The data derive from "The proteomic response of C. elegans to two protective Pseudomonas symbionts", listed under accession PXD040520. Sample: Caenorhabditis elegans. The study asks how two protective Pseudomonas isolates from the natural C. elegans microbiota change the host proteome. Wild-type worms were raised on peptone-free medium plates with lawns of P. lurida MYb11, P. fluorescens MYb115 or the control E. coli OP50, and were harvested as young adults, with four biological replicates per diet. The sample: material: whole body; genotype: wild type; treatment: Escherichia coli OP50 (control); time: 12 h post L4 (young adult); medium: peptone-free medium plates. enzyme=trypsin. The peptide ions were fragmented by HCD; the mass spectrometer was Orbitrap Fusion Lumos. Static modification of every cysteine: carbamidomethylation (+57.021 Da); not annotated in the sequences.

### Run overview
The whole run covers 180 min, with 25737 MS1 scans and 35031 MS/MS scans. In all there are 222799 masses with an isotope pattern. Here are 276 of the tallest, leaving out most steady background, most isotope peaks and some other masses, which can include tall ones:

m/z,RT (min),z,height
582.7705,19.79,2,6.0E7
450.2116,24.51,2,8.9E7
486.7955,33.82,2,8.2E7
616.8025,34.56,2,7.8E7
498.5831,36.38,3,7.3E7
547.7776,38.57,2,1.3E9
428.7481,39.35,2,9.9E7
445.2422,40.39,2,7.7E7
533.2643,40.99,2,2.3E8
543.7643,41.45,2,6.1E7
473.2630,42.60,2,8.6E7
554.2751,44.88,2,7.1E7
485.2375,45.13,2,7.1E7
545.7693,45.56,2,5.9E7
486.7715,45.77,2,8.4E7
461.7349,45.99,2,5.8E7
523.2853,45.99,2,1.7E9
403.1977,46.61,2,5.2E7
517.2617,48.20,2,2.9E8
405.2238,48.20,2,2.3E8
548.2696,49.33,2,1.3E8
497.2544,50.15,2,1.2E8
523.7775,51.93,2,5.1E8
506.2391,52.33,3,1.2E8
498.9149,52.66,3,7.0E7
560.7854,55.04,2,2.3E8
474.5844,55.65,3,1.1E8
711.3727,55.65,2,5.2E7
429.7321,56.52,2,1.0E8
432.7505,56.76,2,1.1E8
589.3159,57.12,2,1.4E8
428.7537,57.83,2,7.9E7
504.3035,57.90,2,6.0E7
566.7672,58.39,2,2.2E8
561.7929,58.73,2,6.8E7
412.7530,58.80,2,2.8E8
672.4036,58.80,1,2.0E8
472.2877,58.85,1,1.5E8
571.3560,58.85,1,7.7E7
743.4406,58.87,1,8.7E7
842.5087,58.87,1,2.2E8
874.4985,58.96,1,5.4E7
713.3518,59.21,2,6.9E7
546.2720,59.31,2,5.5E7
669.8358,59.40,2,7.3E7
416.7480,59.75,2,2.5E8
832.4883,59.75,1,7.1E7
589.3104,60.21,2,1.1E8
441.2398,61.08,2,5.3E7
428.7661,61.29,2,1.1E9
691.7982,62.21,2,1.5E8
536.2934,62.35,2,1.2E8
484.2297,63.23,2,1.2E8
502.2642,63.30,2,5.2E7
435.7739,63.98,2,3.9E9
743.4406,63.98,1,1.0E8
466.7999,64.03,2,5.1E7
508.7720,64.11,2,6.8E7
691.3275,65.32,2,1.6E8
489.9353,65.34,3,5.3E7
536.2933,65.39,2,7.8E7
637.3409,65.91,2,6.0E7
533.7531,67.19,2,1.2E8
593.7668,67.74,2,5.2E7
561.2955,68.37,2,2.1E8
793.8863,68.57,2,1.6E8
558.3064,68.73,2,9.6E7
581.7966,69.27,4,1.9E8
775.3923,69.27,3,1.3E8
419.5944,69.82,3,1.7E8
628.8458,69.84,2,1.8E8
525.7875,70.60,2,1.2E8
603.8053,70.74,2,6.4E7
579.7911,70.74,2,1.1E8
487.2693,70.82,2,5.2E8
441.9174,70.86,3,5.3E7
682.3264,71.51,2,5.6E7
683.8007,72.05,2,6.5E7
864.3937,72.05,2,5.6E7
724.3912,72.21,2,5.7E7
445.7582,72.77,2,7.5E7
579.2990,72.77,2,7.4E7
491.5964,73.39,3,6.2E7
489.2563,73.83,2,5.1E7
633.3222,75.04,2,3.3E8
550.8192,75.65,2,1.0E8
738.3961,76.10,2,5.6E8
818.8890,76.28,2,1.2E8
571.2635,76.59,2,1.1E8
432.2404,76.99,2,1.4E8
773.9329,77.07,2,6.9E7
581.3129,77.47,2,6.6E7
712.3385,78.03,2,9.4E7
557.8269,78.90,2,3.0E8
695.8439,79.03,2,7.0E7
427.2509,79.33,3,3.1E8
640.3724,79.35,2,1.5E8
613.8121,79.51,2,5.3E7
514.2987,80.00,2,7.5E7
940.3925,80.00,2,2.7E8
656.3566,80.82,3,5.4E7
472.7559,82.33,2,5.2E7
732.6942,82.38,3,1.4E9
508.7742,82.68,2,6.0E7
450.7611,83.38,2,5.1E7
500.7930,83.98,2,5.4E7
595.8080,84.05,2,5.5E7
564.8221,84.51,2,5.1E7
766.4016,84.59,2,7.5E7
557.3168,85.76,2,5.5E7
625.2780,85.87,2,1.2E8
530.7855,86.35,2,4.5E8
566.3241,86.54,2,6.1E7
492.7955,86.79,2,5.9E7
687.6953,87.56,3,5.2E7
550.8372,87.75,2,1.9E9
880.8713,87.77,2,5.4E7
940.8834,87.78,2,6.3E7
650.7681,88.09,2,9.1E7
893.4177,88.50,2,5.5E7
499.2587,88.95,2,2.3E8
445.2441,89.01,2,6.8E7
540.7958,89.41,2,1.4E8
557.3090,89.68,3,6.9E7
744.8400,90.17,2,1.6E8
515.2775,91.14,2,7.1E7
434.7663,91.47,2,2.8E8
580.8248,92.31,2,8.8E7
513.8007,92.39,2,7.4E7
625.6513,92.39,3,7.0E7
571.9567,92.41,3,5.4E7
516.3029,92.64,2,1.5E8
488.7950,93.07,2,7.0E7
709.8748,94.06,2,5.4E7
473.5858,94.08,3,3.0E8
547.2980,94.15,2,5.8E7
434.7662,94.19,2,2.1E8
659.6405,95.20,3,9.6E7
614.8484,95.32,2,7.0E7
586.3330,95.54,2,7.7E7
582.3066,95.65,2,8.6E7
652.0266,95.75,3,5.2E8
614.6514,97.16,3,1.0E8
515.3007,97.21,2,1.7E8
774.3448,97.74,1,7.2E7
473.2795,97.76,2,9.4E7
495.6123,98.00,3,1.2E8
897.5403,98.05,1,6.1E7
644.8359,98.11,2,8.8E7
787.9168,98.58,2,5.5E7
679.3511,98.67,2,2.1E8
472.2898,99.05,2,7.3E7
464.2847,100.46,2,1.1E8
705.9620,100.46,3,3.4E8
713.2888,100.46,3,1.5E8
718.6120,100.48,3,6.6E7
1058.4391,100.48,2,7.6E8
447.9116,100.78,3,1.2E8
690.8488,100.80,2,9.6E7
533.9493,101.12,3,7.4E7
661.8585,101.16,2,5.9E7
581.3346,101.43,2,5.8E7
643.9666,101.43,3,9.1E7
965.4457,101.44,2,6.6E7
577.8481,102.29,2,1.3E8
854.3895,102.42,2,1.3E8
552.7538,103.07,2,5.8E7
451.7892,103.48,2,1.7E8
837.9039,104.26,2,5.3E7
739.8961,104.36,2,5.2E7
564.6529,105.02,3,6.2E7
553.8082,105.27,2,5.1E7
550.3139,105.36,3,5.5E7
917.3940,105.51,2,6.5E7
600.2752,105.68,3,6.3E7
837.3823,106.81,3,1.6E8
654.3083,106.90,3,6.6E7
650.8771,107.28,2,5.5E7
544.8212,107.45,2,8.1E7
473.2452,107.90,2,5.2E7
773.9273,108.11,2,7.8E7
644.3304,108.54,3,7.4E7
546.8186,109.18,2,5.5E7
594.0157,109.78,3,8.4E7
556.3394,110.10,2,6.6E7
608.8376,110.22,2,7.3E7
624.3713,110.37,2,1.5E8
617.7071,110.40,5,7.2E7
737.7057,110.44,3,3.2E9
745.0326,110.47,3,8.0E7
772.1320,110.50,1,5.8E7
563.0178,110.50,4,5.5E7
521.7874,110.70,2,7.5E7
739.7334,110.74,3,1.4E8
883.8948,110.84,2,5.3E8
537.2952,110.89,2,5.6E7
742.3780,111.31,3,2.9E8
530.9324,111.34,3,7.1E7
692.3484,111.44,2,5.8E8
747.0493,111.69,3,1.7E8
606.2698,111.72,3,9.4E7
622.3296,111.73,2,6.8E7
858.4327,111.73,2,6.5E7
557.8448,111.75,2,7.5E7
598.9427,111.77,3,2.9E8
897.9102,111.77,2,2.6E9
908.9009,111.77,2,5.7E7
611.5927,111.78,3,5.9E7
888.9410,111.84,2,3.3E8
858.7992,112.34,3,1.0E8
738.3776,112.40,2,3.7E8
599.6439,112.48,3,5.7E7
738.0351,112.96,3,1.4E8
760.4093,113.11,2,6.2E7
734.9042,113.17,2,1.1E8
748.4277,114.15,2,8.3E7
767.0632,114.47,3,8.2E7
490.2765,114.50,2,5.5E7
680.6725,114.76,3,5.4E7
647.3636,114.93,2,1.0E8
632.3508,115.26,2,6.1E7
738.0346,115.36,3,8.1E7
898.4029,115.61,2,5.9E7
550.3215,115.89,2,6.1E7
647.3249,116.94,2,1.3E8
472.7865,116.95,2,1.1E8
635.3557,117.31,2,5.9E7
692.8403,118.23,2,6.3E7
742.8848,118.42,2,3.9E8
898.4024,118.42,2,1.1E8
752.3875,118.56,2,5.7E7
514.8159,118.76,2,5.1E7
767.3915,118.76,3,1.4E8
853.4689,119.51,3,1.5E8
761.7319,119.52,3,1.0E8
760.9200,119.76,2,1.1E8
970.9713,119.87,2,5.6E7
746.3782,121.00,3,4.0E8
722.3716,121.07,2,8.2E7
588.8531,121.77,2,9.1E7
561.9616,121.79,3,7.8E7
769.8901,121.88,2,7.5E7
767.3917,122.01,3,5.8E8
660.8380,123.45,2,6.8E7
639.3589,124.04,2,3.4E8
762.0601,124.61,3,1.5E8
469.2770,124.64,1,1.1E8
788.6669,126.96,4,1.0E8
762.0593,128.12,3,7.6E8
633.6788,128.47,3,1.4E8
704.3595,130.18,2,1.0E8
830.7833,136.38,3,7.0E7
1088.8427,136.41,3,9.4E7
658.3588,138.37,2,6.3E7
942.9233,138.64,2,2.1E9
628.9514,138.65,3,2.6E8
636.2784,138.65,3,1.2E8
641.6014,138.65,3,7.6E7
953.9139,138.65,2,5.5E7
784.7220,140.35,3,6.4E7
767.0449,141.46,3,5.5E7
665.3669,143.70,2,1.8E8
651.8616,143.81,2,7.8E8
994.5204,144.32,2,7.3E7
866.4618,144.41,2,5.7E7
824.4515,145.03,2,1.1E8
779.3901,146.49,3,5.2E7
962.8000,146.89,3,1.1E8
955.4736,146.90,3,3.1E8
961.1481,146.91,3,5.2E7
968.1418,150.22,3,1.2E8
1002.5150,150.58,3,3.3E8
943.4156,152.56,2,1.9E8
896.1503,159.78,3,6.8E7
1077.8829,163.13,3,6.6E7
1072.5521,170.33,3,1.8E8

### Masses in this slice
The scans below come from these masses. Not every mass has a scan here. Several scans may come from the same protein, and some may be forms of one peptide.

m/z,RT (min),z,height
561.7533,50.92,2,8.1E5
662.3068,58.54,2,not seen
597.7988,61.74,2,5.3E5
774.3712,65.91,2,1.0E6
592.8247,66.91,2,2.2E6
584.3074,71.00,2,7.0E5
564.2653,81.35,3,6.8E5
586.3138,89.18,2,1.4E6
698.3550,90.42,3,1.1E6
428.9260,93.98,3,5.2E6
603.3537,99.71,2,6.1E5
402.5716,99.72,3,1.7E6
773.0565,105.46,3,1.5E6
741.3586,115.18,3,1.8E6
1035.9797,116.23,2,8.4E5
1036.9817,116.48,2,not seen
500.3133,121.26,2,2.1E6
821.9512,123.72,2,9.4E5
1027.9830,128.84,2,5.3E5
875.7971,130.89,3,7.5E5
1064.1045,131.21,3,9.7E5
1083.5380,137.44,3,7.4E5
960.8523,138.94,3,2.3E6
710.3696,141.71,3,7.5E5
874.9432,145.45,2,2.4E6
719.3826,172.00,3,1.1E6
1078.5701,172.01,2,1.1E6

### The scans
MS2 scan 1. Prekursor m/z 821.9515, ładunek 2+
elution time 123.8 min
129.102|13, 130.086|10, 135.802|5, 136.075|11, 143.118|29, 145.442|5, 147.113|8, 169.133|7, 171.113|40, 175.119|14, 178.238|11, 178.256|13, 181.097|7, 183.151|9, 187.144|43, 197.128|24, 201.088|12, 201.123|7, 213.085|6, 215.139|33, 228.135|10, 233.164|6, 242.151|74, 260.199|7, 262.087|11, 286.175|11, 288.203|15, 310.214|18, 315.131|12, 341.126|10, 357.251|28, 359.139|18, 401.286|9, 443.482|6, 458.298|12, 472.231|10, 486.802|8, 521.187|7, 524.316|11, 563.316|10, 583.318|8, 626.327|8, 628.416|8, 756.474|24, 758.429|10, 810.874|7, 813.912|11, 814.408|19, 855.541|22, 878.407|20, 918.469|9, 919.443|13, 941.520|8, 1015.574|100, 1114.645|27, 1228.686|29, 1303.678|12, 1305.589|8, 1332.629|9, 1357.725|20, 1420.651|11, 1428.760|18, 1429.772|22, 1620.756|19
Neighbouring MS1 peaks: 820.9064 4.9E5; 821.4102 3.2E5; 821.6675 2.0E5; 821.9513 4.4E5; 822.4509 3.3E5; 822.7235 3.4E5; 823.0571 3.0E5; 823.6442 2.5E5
Marked peaks:
y1	175.12
y2	288.20
y3	401.29
y5	628.42
y6	756.47
y7	855.54
y8	1015.57
y9	1114.65
y10	1228.69
y11	1357.73
y12	1428.76
b2	215.14
b3	286.18
b2-H2O	197.13
a2	187.14
int. AEN	315.13
y12 isotope	1429.77
Best candidate: TLAENVCVQNLLLR [99%]
From: Exportin-2 (xpo-2, Q965V4)
Further peaks fit a co-eluting peptide: GIAMPTCISIDNCICHYTPLK [z=3] - y1 147.11, b2 171.11, b3 242.15, y2 260.20, y3 357.25, y4 458.30, y13 1620.76

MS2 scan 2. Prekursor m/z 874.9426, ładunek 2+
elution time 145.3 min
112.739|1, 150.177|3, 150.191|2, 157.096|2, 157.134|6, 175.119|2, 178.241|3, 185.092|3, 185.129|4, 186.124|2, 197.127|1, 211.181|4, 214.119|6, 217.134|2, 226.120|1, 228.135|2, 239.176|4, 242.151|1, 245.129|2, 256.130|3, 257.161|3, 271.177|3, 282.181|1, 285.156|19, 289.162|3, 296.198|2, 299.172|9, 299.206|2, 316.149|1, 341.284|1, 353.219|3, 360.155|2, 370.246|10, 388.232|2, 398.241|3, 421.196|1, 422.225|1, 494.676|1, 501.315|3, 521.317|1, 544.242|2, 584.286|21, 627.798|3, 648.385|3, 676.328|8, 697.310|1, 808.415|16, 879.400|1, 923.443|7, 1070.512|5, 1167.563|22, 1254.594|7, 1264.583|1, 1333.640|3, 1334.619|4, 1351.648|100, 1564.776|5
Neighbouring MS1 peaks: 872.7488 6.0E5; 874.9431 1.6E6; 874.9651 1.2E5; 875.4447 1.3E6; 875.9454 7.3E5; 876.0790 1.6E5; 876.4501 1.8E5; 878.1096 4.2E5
Marked peaks:
y1	175.12
y2	289.16
y3	388.23
y4	501.32
y5	648.39
y6	808.42
y7	923.44
y8	1070.51
y9	1167.56
y9 2+	584.29
y10	1254.59
y10 2+	627.80
y11	1351.65
y11 2+	676.33
b2	185.13
b3	242.15
b4	299.17
b5	398.24
y11-H2O	1333.64
y11-NH3	1334.62
a2	157.13
a4	271.18
a5	370.25
int. GV	157.10
int. PS	185.09
int. VN-CO	186.12
int. VP	197.13
int. VN	214.12
int. PF-CO	217.13
int. IGG	228.14
int. PF	245.13
int. PFD	360.16
int. PSPFD	544.24
Best candidate: AIGGVPSPFDCFLVNR [99%]
From: cystathionine gamma-lyase (cth-1, O45391)

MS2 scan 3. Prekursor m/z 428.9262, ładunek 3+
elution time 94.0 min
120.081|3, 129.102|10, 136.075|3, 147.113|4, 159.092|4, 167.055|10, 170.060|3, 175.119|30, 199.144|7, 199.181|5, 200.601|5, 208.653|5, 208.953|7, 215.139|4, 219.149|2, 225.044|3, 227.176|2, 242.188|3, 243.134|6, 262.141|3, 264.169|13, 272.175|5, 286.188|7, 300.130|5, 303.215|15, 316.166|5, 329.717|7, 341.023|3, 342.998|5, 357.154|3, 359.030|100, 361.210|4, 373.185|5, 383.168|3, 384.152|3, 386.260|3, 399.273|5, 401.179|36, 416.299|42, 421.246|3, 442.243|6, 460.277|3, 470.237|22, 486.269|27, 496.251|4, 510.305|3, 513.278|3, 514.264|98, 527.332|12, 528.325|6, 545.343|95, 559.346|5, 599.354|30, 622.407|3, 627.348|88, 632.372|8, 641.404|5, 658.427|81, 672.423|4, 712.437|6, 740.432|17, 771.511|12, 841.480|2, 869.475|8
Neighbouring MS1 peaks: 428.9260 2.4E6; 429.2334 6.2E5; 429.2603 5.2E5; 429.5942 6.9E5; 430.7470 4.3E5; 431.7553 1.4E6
Marked peaks:
y1	175.12
y3	416.30
y3 2+	208.65
y4	545.34
y5	658.43
y5 2+	329.72
b2	243.13
b6	627.35
b7	740.43
b8	869.48
y3-NH3	399.27
y4-H2O	527.33
y4-H2O 2+	264.17
y5-NH3	641.40
a2	215.14
a6	599.35
a7	712.44
a8	841.48
int. KL	242.19
Best candidate: ELNAAKLEKLR [90%] or ELNAAKLELKR [5%]
The peaks leave doubt about the order of one residue pair.
From: UNC93-like protein MFSD11 (CELE_Y39B6A.27, Q8MYL9)

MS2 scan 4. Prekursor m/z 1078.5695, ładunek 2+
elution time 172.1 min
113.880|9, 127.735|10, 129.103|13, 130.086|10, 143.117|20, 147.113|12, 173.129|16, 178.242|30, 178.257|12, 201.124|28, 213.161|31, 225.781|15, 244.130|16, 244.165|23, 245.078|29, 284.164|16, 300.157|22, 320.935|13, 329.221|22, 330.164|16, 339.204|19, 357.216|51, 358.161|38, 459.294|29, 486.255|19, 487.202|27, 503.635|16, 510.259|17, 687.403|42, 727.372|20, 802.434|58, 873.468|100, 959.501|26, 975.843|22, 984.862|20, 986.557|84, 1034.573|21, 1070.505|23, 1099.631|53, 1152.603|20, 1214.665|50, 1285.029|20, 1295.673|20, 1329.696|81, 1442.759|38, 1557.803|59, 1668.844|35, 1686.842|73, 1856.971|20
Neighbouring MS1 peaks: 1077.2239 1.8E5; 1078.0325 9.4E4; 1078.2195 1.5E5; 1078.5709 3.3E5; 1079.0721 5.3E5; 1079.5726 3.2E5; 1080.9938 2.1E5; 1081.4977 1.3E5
Marked peaks:
y1	147.11
y4	459.29
y6	687.40
y7	802.43
y8	873.47
y9	986.56
y10	1099.63
y11	1214.67
y12	1329.70
y13	1442.76
y14	1557.80
y15	1686.84
y17	1856.97
b2	201.12
b4	357.22
y1-H2O	129.10
y1-NH3	130.09
y15-H2O	1668.84
b4-H2O	339.20
a2	173.13
a4	329.22
int. SVG	244.13
int. ED	245.08
int. GIE	300.16
int. IED	358.16
Best candidate: ISVGIEDLDDLIADLDQALK [99%]
From: cystathionine gamma-lyase (cth-1, O45391)

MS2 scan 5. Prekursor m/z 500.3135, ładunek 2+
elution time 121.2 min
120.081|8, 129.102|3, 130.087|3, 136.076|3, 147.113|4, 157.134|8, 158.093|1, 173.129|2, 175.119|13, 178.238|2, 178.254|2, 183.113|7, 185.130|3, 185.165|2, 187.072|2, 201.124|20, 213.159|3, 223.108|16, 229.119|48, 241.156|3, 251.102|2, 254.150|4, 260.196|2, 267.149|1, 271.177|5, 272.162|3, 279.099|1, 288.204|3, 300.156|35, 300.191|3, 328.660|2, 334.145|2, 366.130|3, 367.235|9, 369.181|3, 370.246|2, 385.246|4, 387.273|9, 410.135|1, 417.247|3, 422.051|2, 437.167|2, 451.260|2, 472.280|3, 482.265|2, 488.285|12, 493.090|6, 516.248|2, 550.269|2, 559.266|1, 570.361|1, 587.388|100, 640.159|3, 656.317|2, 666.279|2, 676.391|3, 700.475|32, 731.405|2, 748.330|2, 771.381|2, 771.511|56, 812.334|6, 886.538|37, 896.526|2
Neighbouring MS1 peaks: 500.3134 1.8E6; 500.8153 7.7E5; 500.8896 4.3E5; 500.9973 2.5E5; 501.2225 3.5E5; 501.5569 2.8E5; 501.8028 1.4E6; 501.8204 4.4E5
Marked peaks:
y1	175.12
y2	288.20
y3	387.27
y5	587.39
y6	700.48
y7	771.51
y8	886.54
b2	229.12
b3	300.16
y1-NH3	158.09
y2-NH3	271.18
y3-NH3	370.25
y5-NH3	570.36
b5-H2O	482.27
a2	201.12
a3	272.16
int. AI-CO	157.13
int. AI	185.13
int. IV-CO	185.17
int. DA	187.07
int. IV	213.16
int. SIV	300.19
int. AISI	385.25
Best candidate: LDAISIVLR [99%]
From: G domain-containing protein (C18B2.5, H2KYV3)

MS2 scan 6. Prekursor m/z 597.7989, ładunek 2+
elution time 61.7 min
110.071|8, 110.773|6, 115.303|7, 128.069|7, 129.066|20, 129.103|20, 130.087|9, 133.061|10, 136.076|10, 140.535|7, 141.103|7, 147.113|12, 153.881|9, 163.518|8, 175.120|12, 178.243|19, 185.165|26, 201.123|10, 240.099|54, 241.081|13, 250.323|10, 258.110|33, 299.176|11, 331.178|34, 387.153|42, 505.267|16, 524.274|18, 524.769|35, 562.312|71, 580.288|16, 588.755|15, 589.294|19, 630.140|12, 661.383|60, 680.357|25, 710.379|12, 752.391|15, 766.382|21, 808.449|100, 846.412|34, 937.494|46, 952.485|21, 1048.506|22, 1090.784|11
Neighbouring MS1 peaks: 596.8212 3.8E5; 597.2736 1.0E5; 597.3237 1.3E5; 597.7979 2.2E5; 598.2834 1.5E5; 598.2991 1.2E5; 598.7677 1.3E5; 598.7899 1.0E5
Marked peaks: none made
Best candidate: no reliable match

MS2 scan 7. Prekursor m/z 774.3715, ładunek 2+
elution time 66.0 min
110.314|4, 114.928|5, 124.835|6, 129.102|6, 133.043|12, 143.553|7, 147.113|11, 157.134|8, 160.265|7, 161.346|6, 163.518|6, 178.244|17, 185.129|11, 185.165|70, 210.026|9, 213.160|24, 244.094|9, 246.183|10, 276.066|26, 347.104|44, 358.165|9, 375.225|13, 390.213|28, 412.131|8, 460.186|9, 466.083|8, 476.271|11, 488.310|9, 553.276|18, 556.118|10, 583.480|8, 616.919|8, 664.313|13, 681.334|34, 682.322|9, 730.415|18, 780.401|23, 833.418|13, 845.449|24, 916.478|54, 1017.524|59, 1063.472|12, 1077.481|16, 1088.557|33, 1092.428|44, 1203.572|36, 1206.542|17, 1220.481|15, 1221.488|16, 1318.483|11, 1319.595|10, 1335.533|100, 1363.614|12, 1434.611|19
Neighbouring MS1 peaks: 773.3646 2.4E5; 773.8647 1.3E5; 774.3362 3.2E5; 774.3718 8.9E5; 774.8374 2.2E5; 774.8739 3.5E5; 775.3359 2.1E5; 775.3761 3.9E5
Marked peaks:
y1	147.11
y2	246.18
y3	375.23
y4	488.31
y6	730.42
y7	845.45
y8	916.48
y9	1017.52
y10	1088.56
y11	1203.57
y12	1363.61
y12 2+	682.32
b2	185.13
b4	460.19
y1-H2O	129.10
a2	157.13
int. ACD	347.10
C(cam) immonium	133.04
Best candidate: LACDATADNQLEVK [99%]
From: Neuroglian (sax-7, Q53U87)

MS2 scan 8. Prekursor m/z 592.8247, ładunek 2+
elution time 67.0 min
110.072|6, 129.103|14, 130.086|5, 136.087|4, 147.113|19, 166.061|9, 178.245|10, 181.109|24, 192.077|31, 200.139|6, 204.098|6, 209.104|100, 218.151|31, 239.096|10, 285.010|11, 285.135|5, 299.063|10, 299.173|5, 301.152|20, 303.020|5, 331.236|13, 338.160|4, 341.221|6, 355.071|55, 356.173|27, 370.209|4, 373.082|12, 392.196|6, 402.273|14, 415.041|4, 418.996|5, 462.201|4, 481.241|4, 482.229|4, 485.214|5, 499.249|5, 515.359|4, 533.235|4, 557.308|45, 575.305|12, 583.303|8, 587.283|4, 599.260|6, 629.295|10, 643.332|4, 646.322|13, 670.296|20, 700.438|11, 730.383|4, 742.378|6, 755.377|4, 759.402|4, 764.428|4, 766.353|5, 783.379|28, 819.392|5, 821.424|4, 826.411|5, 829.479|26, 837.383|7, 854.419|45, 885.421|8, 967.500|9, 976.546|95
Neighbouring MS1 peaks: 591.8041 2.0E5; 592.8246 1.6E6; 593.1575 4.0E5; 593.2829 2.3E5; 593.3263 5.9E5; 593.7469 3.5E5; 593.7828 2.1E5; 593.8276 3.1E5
Marked peaks:
y1	147.11
y2	218.15
y3	331.24
y4	402.27
y5	515.36
y7	700.44
y8	829.48
y9	976.55
y10 2+	557.31
b2	209.10
b3	356.17
b4	485.21
b5	599.26
b6	670.30
b7	783.38
b7 2+	392.20
b8	854.42
b9	967.50
y1-H2O	129.10
y1-NH3	130.09
y2-H2O	200.14
b3-H2O	338.16
b7-NH3	766.35
b8-NH3	837.38
a2	181.11
int. HF	285.14
int. NAL	299.17
int. NALA	370.21
int. FENA	462.20
H immonium	110.07
Best candidate: AHFENALAIAK [99%]
From: cystathionine gamma-lyase (cth-1, O45391)

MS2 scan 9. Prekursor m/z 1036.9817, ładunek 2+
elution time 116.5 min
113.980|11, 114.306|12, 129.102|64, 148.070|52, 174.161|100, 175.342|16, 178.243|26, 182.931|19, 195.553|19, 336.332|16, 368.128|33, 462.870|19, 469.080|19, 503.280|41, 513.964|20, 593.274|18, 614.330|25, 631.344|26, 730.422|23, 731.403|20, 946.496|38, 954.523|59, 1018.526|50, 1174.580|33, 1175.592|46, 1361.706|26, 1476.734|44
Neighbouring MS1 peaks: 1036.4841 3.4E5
Marked peaks:
y4	503.28
y5	631.34
y6	730.42
y8	946.50
y10	1174.58
b3	368.13
y1-H2O	129.10
y10 isotope	1175.59
Best candidate: YGM(+15.99)EVDSVDLTDVQNLEK picked at isotope +2 [90%]
From: cystathionine gamma-lyase (cth-1, O45391)

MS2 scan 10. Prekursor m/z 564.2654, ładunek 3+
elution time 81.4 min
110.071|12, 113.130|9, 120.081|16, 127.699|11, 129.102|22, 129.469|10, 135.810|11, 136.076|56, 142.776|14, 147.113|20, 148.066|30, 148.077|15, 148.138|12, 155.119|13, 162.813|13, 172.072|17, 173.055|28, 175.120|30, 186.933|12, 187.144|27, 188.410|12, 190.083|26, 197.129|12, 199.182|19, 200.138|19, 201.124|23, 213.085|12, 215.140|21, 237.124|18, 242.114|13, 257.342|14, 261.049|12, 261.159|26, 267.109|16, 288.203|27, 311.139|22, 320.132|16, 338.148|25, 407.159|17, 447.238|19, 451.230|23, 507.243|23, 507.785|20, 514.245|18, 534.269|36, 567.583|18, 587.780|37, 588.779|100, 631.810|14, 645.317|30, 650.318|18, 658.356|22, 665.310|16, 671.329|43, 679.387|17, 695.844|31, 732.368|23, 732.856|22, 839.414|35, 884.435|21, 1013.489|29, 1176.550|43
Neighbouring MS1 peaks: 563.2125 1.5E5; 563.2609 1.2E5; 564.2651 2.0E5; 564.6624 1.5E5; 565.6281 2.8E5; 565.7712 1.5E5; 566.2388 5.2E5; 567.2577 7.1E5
Marked peaks:
y1	147.11
y2	261.16
y3	447.24
y4	534.27
y5	671.33
y7	884.44
y8	1013.49
y8 2+	507.24
y9	1176.55
y9 2+	588.78
y10 2+	645.32
y11 2+	695.84
b2	173.06
y1-H2O	129.10
int. YEN	407.16
H immonium	110.07
Y immonium	136.08
Best candidate: DGQTLYENVHSWNK [99%]
From: Carboxypeptidase (CELE_Y16B4A.2, K8ESM2)

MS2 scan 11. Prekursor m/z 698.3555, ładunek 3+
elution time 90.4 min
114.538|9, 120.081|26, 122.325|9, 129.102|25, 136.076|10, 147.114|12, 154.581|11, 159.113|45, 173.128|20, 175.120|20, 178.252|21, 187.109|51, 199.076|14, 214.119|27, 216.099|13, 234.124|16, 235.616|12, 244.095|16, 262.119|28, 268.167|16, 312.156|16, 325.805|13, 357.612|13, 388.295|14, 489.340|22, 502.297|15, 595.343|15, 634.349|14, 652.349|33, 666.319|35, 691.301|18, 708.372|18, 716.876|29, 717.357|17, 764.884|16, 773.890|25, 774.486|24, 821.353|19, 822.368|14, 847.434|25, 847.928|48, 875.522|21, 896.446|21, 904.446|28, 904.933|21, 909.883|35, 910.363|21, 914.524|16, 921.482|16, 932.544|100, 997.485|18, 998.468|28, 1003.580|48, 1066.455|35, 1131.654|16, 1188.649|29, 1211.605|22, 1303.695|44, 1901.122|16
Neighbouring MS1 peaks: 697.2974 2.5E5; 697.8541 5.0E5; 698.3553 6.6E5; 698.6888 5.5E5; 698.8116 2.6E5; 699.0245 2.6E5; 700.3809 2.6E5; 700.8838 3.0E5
Marked peaks:
y1	147.11
y3	388.30
y4	489.34
y7	774.49
y8	875.52
y9	932.54
y10	1003.58
y10 2+	502.30
y12	1131.65
y13	1188.65
y14	1303.70
y14 2+	652.35
y15 2+	716.88
y16 2+	773.89
y17 2+	847.43
y18 2+	904.45
y20 2+	997.49
b2	187.11
y1-H2O	129.10
y9-H2O	914.52
y16-H2O 2+	764.88
b3-H2O	268.17
a2	159.11
int. VN	214.12
int. GTG	216.10
int. NF-CO	234.12
int. NE	244.10
int. NF	262.12
F immonium	120.08
y17 2+ isotope	847.93
Best candidate: VSVNFNEN(+0.98)GGAAGTGDITLKK [98%]
From: Chromatin target of PRMT1 protein C-terminal domain-containing protein (aly-2, O62183)

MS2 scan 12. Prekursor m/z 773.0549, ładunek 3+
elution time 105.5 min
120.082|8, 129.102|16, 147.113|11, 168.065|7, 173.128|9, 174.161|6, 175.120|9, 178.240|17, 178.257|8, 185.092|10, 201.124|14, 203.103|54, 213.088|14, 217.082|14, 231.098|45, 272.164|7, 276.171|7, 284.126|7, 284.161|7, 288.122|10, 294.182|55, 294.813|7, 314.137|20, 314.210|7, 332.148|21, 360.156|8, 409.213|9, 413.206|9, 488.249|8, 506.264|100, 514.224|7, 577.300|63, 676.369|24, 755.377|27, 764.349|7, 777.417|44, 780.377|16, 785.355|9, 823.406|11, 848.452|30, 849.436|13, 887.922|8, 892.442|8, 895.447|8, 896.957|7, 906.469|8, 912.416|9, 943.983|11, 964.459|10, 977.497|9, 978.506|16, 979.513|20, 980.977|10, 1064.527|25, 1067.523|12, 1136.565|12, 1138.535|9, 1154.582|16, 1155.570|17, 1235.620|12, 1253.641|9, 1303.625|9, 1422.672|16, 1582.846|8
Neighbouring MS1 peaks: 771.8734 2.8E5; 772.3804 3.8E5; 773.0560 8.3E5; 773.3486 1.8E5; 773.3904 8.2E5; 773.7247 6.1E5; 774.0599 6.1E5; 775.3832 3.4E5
Marked peaks:
y1	147.11
y2	294.18
y3	409.21
y4	506.26
y5	577.30
y6	676.37
y7	777.42
y8	848.45
y9	977.50
y10	1064.53
y14	1422.67
y15 2+	780.38
y18 2+	943.98
b2	231.10
b3	332.15
b11	1154.58
b12	1253.64
b18 2+	906.47
y1-H2O	129.10
y2-H2O	276.17
y4-H2O	488.25
b2-H2O	213.09
b3-H2O	314.14
b4-H2O	413.21
b11-H2O	1136.57
b12-H2O	1235.62
a2	203.10
int. TV-CO	173.13
int. TV	201.12
int. SE	217.08
int. ATV	272.16
int. APD	284.13
int. SEA	288.12
int. TVL	314.21
int. PDF	360.16
F immonium	120.08
Best candidate: TETVLLTHGDSVSEATVAPDFK [99%]
From: Probable GMP synthase [glutamine-hydrolyzing] (gmps-1, Q09580)

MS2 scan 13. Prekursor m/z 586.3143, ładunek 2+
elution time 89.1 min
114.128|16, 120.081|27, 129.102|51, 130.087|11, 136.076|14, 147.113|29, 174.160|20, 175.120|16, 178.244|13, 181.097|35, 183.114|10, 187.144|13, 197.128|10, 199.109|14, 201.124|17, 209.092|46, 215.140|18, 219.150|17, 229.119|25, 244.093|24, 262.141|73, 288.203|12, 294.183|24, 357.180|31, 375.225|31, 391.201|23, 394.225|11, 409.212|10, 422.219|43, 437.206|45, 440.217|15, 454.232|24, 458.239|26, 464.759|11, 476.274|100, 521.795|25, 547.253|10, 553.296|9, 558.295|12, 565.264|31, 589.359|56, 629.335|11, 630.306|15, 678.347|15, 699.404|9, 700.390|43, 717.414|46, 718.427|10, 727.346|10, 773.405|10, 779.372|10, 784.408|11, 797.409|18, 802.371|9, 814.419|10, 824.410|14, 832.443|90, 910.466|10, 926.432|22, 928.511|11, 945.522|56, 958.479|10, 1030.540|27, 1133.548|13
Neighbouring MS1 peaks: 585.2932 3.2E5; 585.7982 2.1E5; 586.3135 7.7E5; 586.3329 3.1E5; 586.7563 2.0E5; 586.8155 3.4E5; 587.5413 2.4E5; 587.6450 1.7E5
Marked peaks:
y1	147.11
y2	262.14
y3	375.23
y4	476.27
y5	589.36
y6	717.41
y7	832.44
y8	945.52
y9 2+	521.80
b7	797.41
y1-H2O	129.10
y1-NH3	130.09
y6-H2O	699.40
y6-NH3	700.39
y8-NH3 2+	464.76
b2-H2O	209.09
b4-H2O	437.21
b5-H2O	565.26
b6-H2O	678.35
a2	199.11
int. IT-CO	187.14
int. IT-H2O	197.13
int. LD-CO	201.12
int. IT	215.14
int. LD	229.12
int. DQ	244.09
int. LDQ	357.18
int. PLDQ	454.23
Best candidate: EPLDQITIDK [99%]
From: Nucleoporin_N domain-containing protein (npp-8, Q95Y15)

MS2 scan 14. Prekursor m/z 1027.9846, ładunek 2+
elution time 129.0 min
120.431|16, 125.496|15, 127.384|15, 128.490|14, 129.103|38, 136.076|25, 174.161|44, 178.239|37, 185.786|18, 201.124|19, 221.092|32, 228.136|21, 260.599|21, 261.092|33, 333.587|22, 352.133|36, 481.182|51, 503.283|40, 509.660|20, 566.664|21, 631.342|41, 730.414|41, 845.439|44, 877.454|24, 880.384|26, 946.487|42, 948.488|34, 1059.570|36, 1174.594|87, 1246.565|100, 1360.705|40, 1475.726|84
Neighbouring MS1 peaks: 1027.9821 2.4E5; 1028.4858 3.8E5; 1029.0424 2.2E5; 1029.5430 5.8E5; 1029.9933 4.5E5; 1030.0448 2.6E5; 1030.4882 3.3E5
Marked peaks:
y4	503.28
y5	631.34
y6	730.41
y7	845.44
y8	946.49
y9	1059.57
y10	1174.59
y12	1360.71
y13	1475.73
b2	221.09
b3	352.13
y1-H2O	129.10
int. VQ	228.14
int. ME	261.09
Y immonium	136.08
Best candidate: YGMEVDSVDLTDVQNLEK [99%]
From: cystathionine gamma-lyase (cth-1, O45391)

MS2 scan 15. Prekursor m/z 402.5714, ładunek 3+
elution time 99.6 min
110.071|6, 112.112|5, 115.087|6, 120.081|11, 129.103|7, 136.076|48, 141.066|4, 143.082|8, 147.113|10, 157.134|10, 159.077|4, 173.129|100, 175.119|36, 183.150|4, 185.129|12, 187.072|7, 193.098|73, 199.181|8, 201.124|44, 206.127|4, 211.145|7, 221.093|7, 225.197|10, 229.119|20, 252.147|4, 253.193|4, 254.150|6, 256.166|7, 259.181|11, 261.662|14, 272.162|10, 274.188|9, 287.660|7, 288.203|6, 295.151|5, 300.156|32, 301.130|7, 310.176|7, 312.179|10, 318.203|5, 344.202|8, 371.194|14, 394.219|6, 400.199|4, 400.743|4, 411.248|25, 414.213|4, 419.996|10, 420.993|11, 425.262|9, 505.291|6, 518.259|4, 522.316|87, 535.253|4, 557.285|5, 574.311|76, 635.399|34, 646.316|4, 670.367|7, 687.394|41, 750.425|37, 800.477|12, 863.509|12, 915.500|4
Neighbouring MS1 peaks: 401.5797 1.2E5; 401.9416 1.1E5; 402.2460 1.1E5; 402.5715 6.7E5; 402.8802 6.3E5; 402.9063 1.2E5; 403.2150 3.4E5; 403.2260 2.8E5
Marked peaks:
y1	175.12
y2	312.18
y3	425.26
y4	522.32
y4 2+	261.66
y5	635.40
y5 2+	318.20
y6	750.43
y7	863.51
b2	201.12
b3	272.16
y2-NH3	295.15
y4-NH3	505.29
b3-H2O	254.15
a2	173.13
int. AA-CO	115.09
int. AA	143.08
int. LA-CO	157.13
int. LP-CO	183.15
int. LA	185.13
int. LP	211.15
int. LD	229.12
int. LAA	256.17
int. ALD	300.16
int. AALD	371.19
H immonium	110.07
Best candidate: SLAALDLPIHR [99%]
From: Probable GMP synthase [glutamine-hydrolyzing] (gmps-1, Q09580)
Further peaks fit a co-eluting peptide: GYADLLYHVR [z=3] - b2 221.09, y2 274.19, y3 411.25, y4 574.31, y5 687.39, y6 800.48

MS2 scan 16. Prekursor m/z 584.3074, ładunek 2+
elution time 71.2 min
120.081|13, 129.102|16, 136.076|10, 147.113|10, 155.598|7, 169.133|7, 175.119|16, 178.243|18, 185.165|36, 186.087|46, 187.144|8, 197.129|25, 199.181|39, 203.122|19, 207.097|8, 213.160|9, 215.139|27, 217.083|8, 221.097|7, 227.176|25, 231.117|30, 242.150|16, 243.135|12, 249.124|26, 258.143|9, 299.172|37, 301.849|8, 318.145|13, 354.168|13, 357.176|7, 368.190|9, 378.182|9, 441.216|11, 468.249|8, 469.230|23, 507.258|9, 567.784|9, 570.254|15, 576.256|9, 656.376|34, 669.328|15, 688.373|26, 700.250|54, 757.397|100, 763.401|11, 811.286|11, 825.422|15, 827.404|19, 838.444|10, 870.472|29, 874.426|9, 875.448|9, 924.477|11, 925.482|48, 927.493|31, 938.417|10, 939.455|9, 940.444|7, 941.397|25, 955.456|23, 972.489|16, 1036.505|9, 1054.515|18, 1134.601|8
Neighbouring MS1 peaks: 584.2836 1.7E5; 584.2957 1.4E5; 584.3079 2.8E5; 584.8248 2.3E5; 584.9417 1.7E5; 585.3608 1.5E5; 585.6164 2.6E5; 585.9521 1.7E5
Marked peaks:
y1	147.11
y3	441.22
y4	570.25
y5	669.33
y7	827.40
y8	955.46
y9	1054.52
b2	213.16
b8	874.43
y1-H2O	129.10
y7-CH4SO	763.40
y8-NH3	938.42
y8-H2O 2+	469.23
y9-H2O	1036.51
a2	185.17
F immonium	120.08
Best candidate: LVQSAVEM(+15.99)FK [99%]
From: Nucleoporin_N domain-containing protein (npp-8, Q95Y15)

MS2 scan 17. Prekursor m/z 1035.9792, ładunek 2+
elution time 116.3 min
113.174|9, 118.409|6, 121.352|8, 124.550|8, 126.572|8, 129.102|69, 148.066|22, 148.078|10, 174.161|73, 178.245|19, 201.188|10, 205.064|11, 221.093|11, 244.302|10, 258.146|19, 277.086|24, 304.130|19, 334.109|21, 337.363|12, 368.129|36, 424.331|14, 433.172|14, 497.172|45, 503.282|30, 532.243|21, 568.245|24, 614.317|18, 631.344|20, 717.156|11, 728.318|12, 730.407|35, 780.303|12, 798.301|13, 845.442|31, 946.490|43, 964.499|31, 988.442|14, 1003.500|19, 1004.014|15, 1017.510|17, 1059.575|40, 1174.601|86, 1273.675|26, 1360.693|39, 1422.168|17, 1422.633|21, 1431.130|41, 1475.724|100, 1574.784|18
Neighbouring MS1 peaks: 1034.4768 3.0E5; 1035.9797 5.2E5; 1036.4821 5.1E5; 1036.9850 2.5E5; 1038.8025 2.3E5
Against scan 14, this peptide measures about 15.99 Da heavier. The peaks in common include scan 14's y5, y6, y7, y8, y9, y10, y12 and y13. Moved by the same mass: that scan's b3 to 368.13.
Marked peaks:
y4	503.28
y5	631.34
y6	730.41
y7	845.44
y8	946.49
y9	1059.58
y10	1174.60
y11	1273.68
y12	1360.69
y13	1475.72
y14	1574.78
b2	221.09
b3	368.13
b4	497.17
b7	798.30
y1-H2O	129.10
y2-H2O	258.15
y5-NH3	614.32
b3-CH4SO	304.13
b4-CH4SO	433.17
b5-CH4SO	532.24
b13-H2O	1422.63
int. GM(+15.99)	205.06
int. M(+15.99)E	277.09
int. GM(+15.99)E	334.11
Best candidate: YGM(+15.99)EVDSVDLTDVQNLEK [99%]
From: cystathionine gamma-lyase (cth-1, O45391)

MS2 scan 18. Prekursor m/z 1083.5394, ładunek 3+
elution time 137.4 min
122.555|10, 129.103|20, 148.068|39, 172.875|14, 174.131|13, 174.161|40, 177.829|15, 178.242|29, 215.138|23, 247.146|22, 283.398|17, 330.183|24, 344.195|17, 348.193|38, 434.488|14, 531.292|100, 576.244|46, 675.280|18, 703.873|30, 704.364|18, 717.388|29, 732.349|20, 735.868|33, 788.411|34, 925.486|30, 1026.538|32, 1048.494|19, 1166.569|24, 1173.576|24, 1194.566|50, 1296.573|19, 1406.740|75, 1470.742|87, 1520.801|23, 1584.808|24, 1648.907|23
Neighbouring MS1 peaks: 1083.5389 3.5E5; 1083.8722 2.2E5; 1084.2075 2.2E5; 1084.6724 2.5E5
Marked peaks:
y5	531.29
y7	717.39
y9	925.49
y10	1026.54
y11	1173.58
y14	1470.74
y14 2+	735.87
b2	247.15
b3	348.19
y14-CH4SO	1406.74
y14-CH4SO 2+	703.87
b3-H2O	330.18
int. TL	215.14
Best candidate: VFTLAESLGGCESLAELPSIM(+15.99)THASVPSATR picked at isotope +1 [90%]
From: cystathionine gamma-lyase (cth-1, O45391)

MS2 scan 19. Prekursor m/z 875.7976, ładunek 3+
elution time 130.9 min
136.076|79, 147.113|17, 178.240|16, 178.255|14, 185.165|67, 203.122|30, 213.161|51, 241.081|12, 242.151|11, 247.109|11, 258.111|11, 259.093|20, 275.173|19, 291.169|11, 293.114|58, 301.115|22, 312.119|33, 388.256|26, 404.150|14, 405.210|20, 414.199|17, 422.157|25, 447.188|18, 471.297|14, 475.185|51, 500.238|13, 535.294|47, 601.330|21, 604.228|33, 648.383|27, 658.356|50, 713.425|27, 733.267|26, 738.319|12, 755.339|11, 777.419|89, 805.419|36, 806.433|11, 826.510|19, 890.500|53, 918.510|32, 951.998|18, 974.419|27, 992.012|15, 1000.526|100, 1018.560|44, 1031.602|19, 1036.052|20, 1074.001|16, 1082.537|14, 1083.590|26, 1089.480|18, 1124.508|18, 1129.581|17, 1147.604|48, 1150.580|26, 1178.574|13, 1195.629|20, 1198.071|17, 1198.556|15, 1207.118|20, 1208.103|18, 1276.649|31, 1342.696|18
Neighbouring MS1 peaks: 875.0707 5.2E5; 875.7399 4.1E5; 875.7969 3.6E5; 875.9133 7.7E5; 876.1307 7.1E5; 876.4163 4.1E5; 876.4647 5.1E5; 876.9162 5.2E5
Marked peaks:
y1	147.11
y3	291.17
y4	405.21
y6	601.33
y7	658.36
y8	805.42
y9	918.51
y10	1031.60
y18 2+	952.00
y19 2+	1000.53
y20 2+	1036.05
y23 2+	1150.58
y24 2+	1207.12
b2	213.16
y19-NH3 2+	992.01
a2	185.17
int. GGDA	301.12
Best candidate: VIIGGDAPPSDDDKTLLLFGPVNSGK [99%]
From: G domain-containing protein (C18B2.5, H2KYV3)

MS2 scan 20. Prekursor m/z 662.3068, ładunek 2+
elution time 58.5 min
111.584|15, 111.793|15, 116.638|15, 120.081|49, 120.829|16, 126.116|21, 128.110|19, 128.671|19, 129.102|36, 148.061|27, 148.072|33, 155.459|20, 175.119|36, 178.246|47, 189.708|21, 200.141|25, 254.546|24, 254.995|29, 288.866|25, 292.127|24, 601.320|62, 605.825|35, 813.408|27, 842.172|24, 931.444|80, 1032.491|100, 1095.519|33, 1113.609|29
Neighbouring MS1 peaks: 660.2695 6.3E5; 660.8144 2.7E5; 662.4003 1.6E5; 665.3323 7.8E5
Marked peaks:
y5	601.32
y8	931.44
y9	1032.49
b3	292.13
y1-H2O	129.10
F immonium	120.08
Best candidate: SGFTSENPDIEK [85%]
From: Innexin-17 (inx-17, O61788)

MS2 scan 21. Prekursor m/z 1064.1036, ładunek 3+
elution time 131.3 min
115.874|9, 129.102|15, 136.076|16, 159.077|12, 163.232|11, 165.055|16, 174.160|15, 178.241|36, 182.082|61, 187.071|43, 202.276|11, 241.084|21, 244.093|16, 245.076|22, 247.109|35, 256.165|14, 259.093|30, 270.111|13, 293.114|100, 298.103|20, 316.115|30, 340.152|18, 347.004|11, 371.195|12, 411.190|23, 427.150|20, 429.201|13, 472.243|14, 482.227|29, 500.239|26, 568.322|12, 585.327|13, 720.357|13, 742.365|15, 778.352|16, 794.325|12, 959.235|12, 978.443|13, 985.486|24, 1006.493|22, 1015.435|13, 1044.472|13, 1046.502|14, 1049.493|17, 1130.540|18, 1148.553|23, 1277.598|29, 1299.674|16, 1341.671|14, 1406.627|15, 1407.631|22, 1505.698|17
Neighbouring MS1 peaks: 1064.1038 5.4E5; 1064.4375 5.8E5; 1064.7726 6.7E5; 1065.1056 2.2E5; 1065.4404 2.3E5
Marked peaks:
y1	182.08
b2	245.08
b4	429.20
b5	500.24
b7	742.37
b9	985.49
b10	1148.55
b11	1277.60
b12	1406.63
b13	1505.70
y2-H2O	293.11
b3-H2O	340.15
b4-H2O	411.19
b5-H2O	482.23
b10-H2O	1130.54
a5	472.24
int. AD-CO	159.08
int. AD	187.07
int. EE-H2O	241.08
int. NE	244.09
int. LAA	256.17
int. EE	259.09
int. EEG-H2O	298.10
int. EEG	316.12
int. DLAA	371.20
Y immonium	136.08
b12 isotope	1407.63
Best candidate: EDLAALEKDYEEVGADSNEGGNEEEGEEY [90%]
From: Tubulin alpha chain (tba-1, H2L2E8)

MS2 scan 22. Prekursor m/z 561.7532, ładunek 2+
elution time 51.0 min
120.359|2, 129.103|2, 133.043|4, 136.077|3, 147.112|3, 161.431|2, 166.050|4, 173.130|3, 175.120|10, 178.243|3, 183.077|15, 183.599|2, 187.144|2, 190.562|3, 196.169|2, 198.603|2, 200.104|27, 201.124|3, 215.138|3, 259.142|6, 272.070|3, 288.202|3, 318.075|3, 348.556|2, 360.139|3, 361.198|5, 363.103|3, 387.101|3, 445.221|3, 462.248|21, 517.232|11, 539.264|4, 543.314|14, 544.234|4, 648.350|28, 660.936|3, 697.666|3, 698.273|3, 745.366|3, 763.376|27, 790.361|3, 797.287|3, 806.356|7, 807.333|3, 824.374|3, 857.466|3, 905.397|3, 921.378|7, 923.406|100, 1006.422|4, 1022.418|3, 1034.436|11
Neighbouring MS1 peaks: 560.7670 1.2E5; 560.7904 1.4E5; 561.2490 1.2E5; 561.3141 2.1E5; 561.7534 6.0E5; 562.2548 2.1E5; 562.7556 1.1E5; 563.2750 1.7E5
Marked peaks:
y1	175.12
y2	361.20
y3	462.25
y5	648.35
y6	763.38
y7	923.41
b2	200.10
b3	360.14
y3-NH3	445.22
y6-H2O	745.37
y7-H2O	905.40
y8-NH3	1034.44
y8-H2O 2+	517.23
b2-NH3	183.08
int. VT-CO	173.13
int. VT	201.12
C(cam) immonium	133.04
Best candidate: AQCDSVTWR [99%]
From: ShKT domain-containing protein (phat-4, O16424)

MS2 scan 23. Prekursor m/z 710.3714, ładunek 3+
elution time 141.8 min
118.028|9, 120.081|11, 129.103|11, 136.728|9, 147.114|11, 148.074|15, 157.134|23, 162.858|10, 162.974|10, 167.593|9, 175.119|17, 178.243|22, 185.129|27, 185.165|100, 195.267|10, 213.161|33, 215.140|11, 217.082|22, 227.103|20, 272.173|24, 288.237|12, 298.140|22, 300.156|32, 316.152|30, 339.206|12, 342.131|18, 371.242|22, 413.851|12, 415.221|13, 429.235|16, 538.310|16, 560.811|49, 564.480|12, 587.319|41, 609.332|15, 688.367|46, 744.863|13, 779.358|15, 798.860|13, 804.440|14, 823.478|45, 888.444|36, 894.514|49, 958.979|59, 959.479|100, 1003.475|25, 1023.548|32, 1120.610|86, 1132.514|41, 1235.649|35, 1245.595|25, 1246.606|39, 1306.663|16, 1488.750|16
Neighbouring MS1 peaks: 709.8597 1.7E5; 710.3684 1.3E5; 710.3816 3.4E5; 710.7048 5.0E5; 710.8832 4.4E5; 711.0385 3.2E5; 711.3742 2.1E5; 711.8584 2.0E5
Marked peaks:
y1	175.12
y2	272.17
y3	371.24
y5	587.32
y6	688.37
y8	888.44
y9	1003.48
y10	1132.51
y11	1245.60
y13 2+	744.86
y17 2+	958.98
b2	213.16
b4	429.24
a2	185.17
int. TDV-H2O	298.14
int. TDV	316.15
y17 2+ isotope	959.48
Best candidate: VITDVLDKLEDEATSEVPR [99%]
From: Nucleoporin_N domain-containing protein (npp-8, Q95Y15)

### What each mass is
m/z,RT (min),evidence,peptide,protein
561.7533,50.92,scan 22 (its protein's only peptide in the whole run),AQCDSVTWR,phat-4 (rests on one peptide)
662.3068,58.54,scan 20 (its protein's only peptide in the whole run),SGFTSENPDIEK,inx-17 (rests on one peptide)
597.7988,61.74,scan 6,no label,-
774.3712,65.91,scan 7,LACDATADNQLEVK,sax-7
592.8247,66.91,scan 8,AHFENALAIAK,cth-1
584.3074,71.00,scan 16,LVQSAVEM(+15.99)FK,npp-8
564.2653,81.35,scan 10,DGQTLYENVHSWNK,Carboxypeptidase (K8ESM2)
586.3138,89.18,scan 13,EPLDQITIDK,npp-8
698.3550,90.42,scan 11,VSVNFNEN(+0.98)GGAAGTGDITLKK,aly-2
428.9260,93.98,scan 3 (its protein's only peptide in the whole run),ELNAAKLEKLR,UNC93-like protein MFSD11 (Q8MYL9) (rests on one peptide)
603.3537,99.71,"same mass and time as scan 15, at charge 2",SLAALDLPIHR,gmps-1
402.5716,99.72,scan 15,SLAALDLPIHR,gmps-1
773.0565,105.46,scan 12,TETVLLTHGDSVSEATVAPDFK,gmps-1
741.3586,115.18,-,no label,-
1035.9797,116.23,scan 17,YGM(+15.99)EVDSVDLTDVQNLEK,cth-1
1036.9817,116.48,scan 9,YGM(+15.99)EVDSVDLTDVQNLEK picked at isotope +2,cth-1
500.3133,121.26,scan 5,LDAISIVLR,C18B2.5
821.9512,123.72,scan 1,TLAENVCVQNLLLR,xpo-2
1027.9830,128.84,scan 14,YGMEVDSVDLTDVQNLEK,cth-1
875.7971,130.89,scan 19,VIIGGDAPPSDDDKTLLLFGPVNSGK,C18B2.5
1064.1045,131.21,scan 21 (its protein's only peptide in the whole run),EDLAALEKDYEEVGADSNEGGNEEEGEEY,tba-1 (rests on one peptide)
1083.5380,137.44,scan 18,VFTLAESLGGCESLAELPSIM(+15.99)THASVPSATR picked at isotope +1,cth-1
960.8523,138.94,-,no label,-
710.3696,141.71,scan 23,VITDVLDKLEDEATSEVPR,npp-8
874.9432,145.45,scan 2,AIGGVPSPFDCFLVNR,cth-1
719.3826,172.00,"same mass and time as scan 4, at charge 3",ISVGIEDLDDLIADLDQALK,cth-1
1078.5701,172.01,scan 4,ISVGIEDLDDLIADLDQALK,cth-1

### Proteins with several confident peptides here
- Scans 2, 4, 8, 9, 14, 17 and 18: 5 peptides of cystathionine gamma-lyase (cth-1, O45391). These scans cover residues 118-135, 233-248, 259-269, 325-355 and 367-386 of its 392 residues.
- Scans 5 and 19: 2 peptides of G domain-containing protein (C18B2.5, H2KYV3). These scans cover residues 454-479 and 564-572 of its 699 residues.
- Scans 12 and 15: 2 peptides of Probable GMP synthase [glutamine-hydrolyzing] (gmps-1, Q09580). These scans cover residues 180-201 and 322-332 of its 745 residues.
- Scans 13, 16 and 23: 3 peptides of Nucleoporin_N domain-containing protein (npp-8, Q95Y15). These scans cover residues 248-257, 859-868 and 938-956 of its 1340 residues.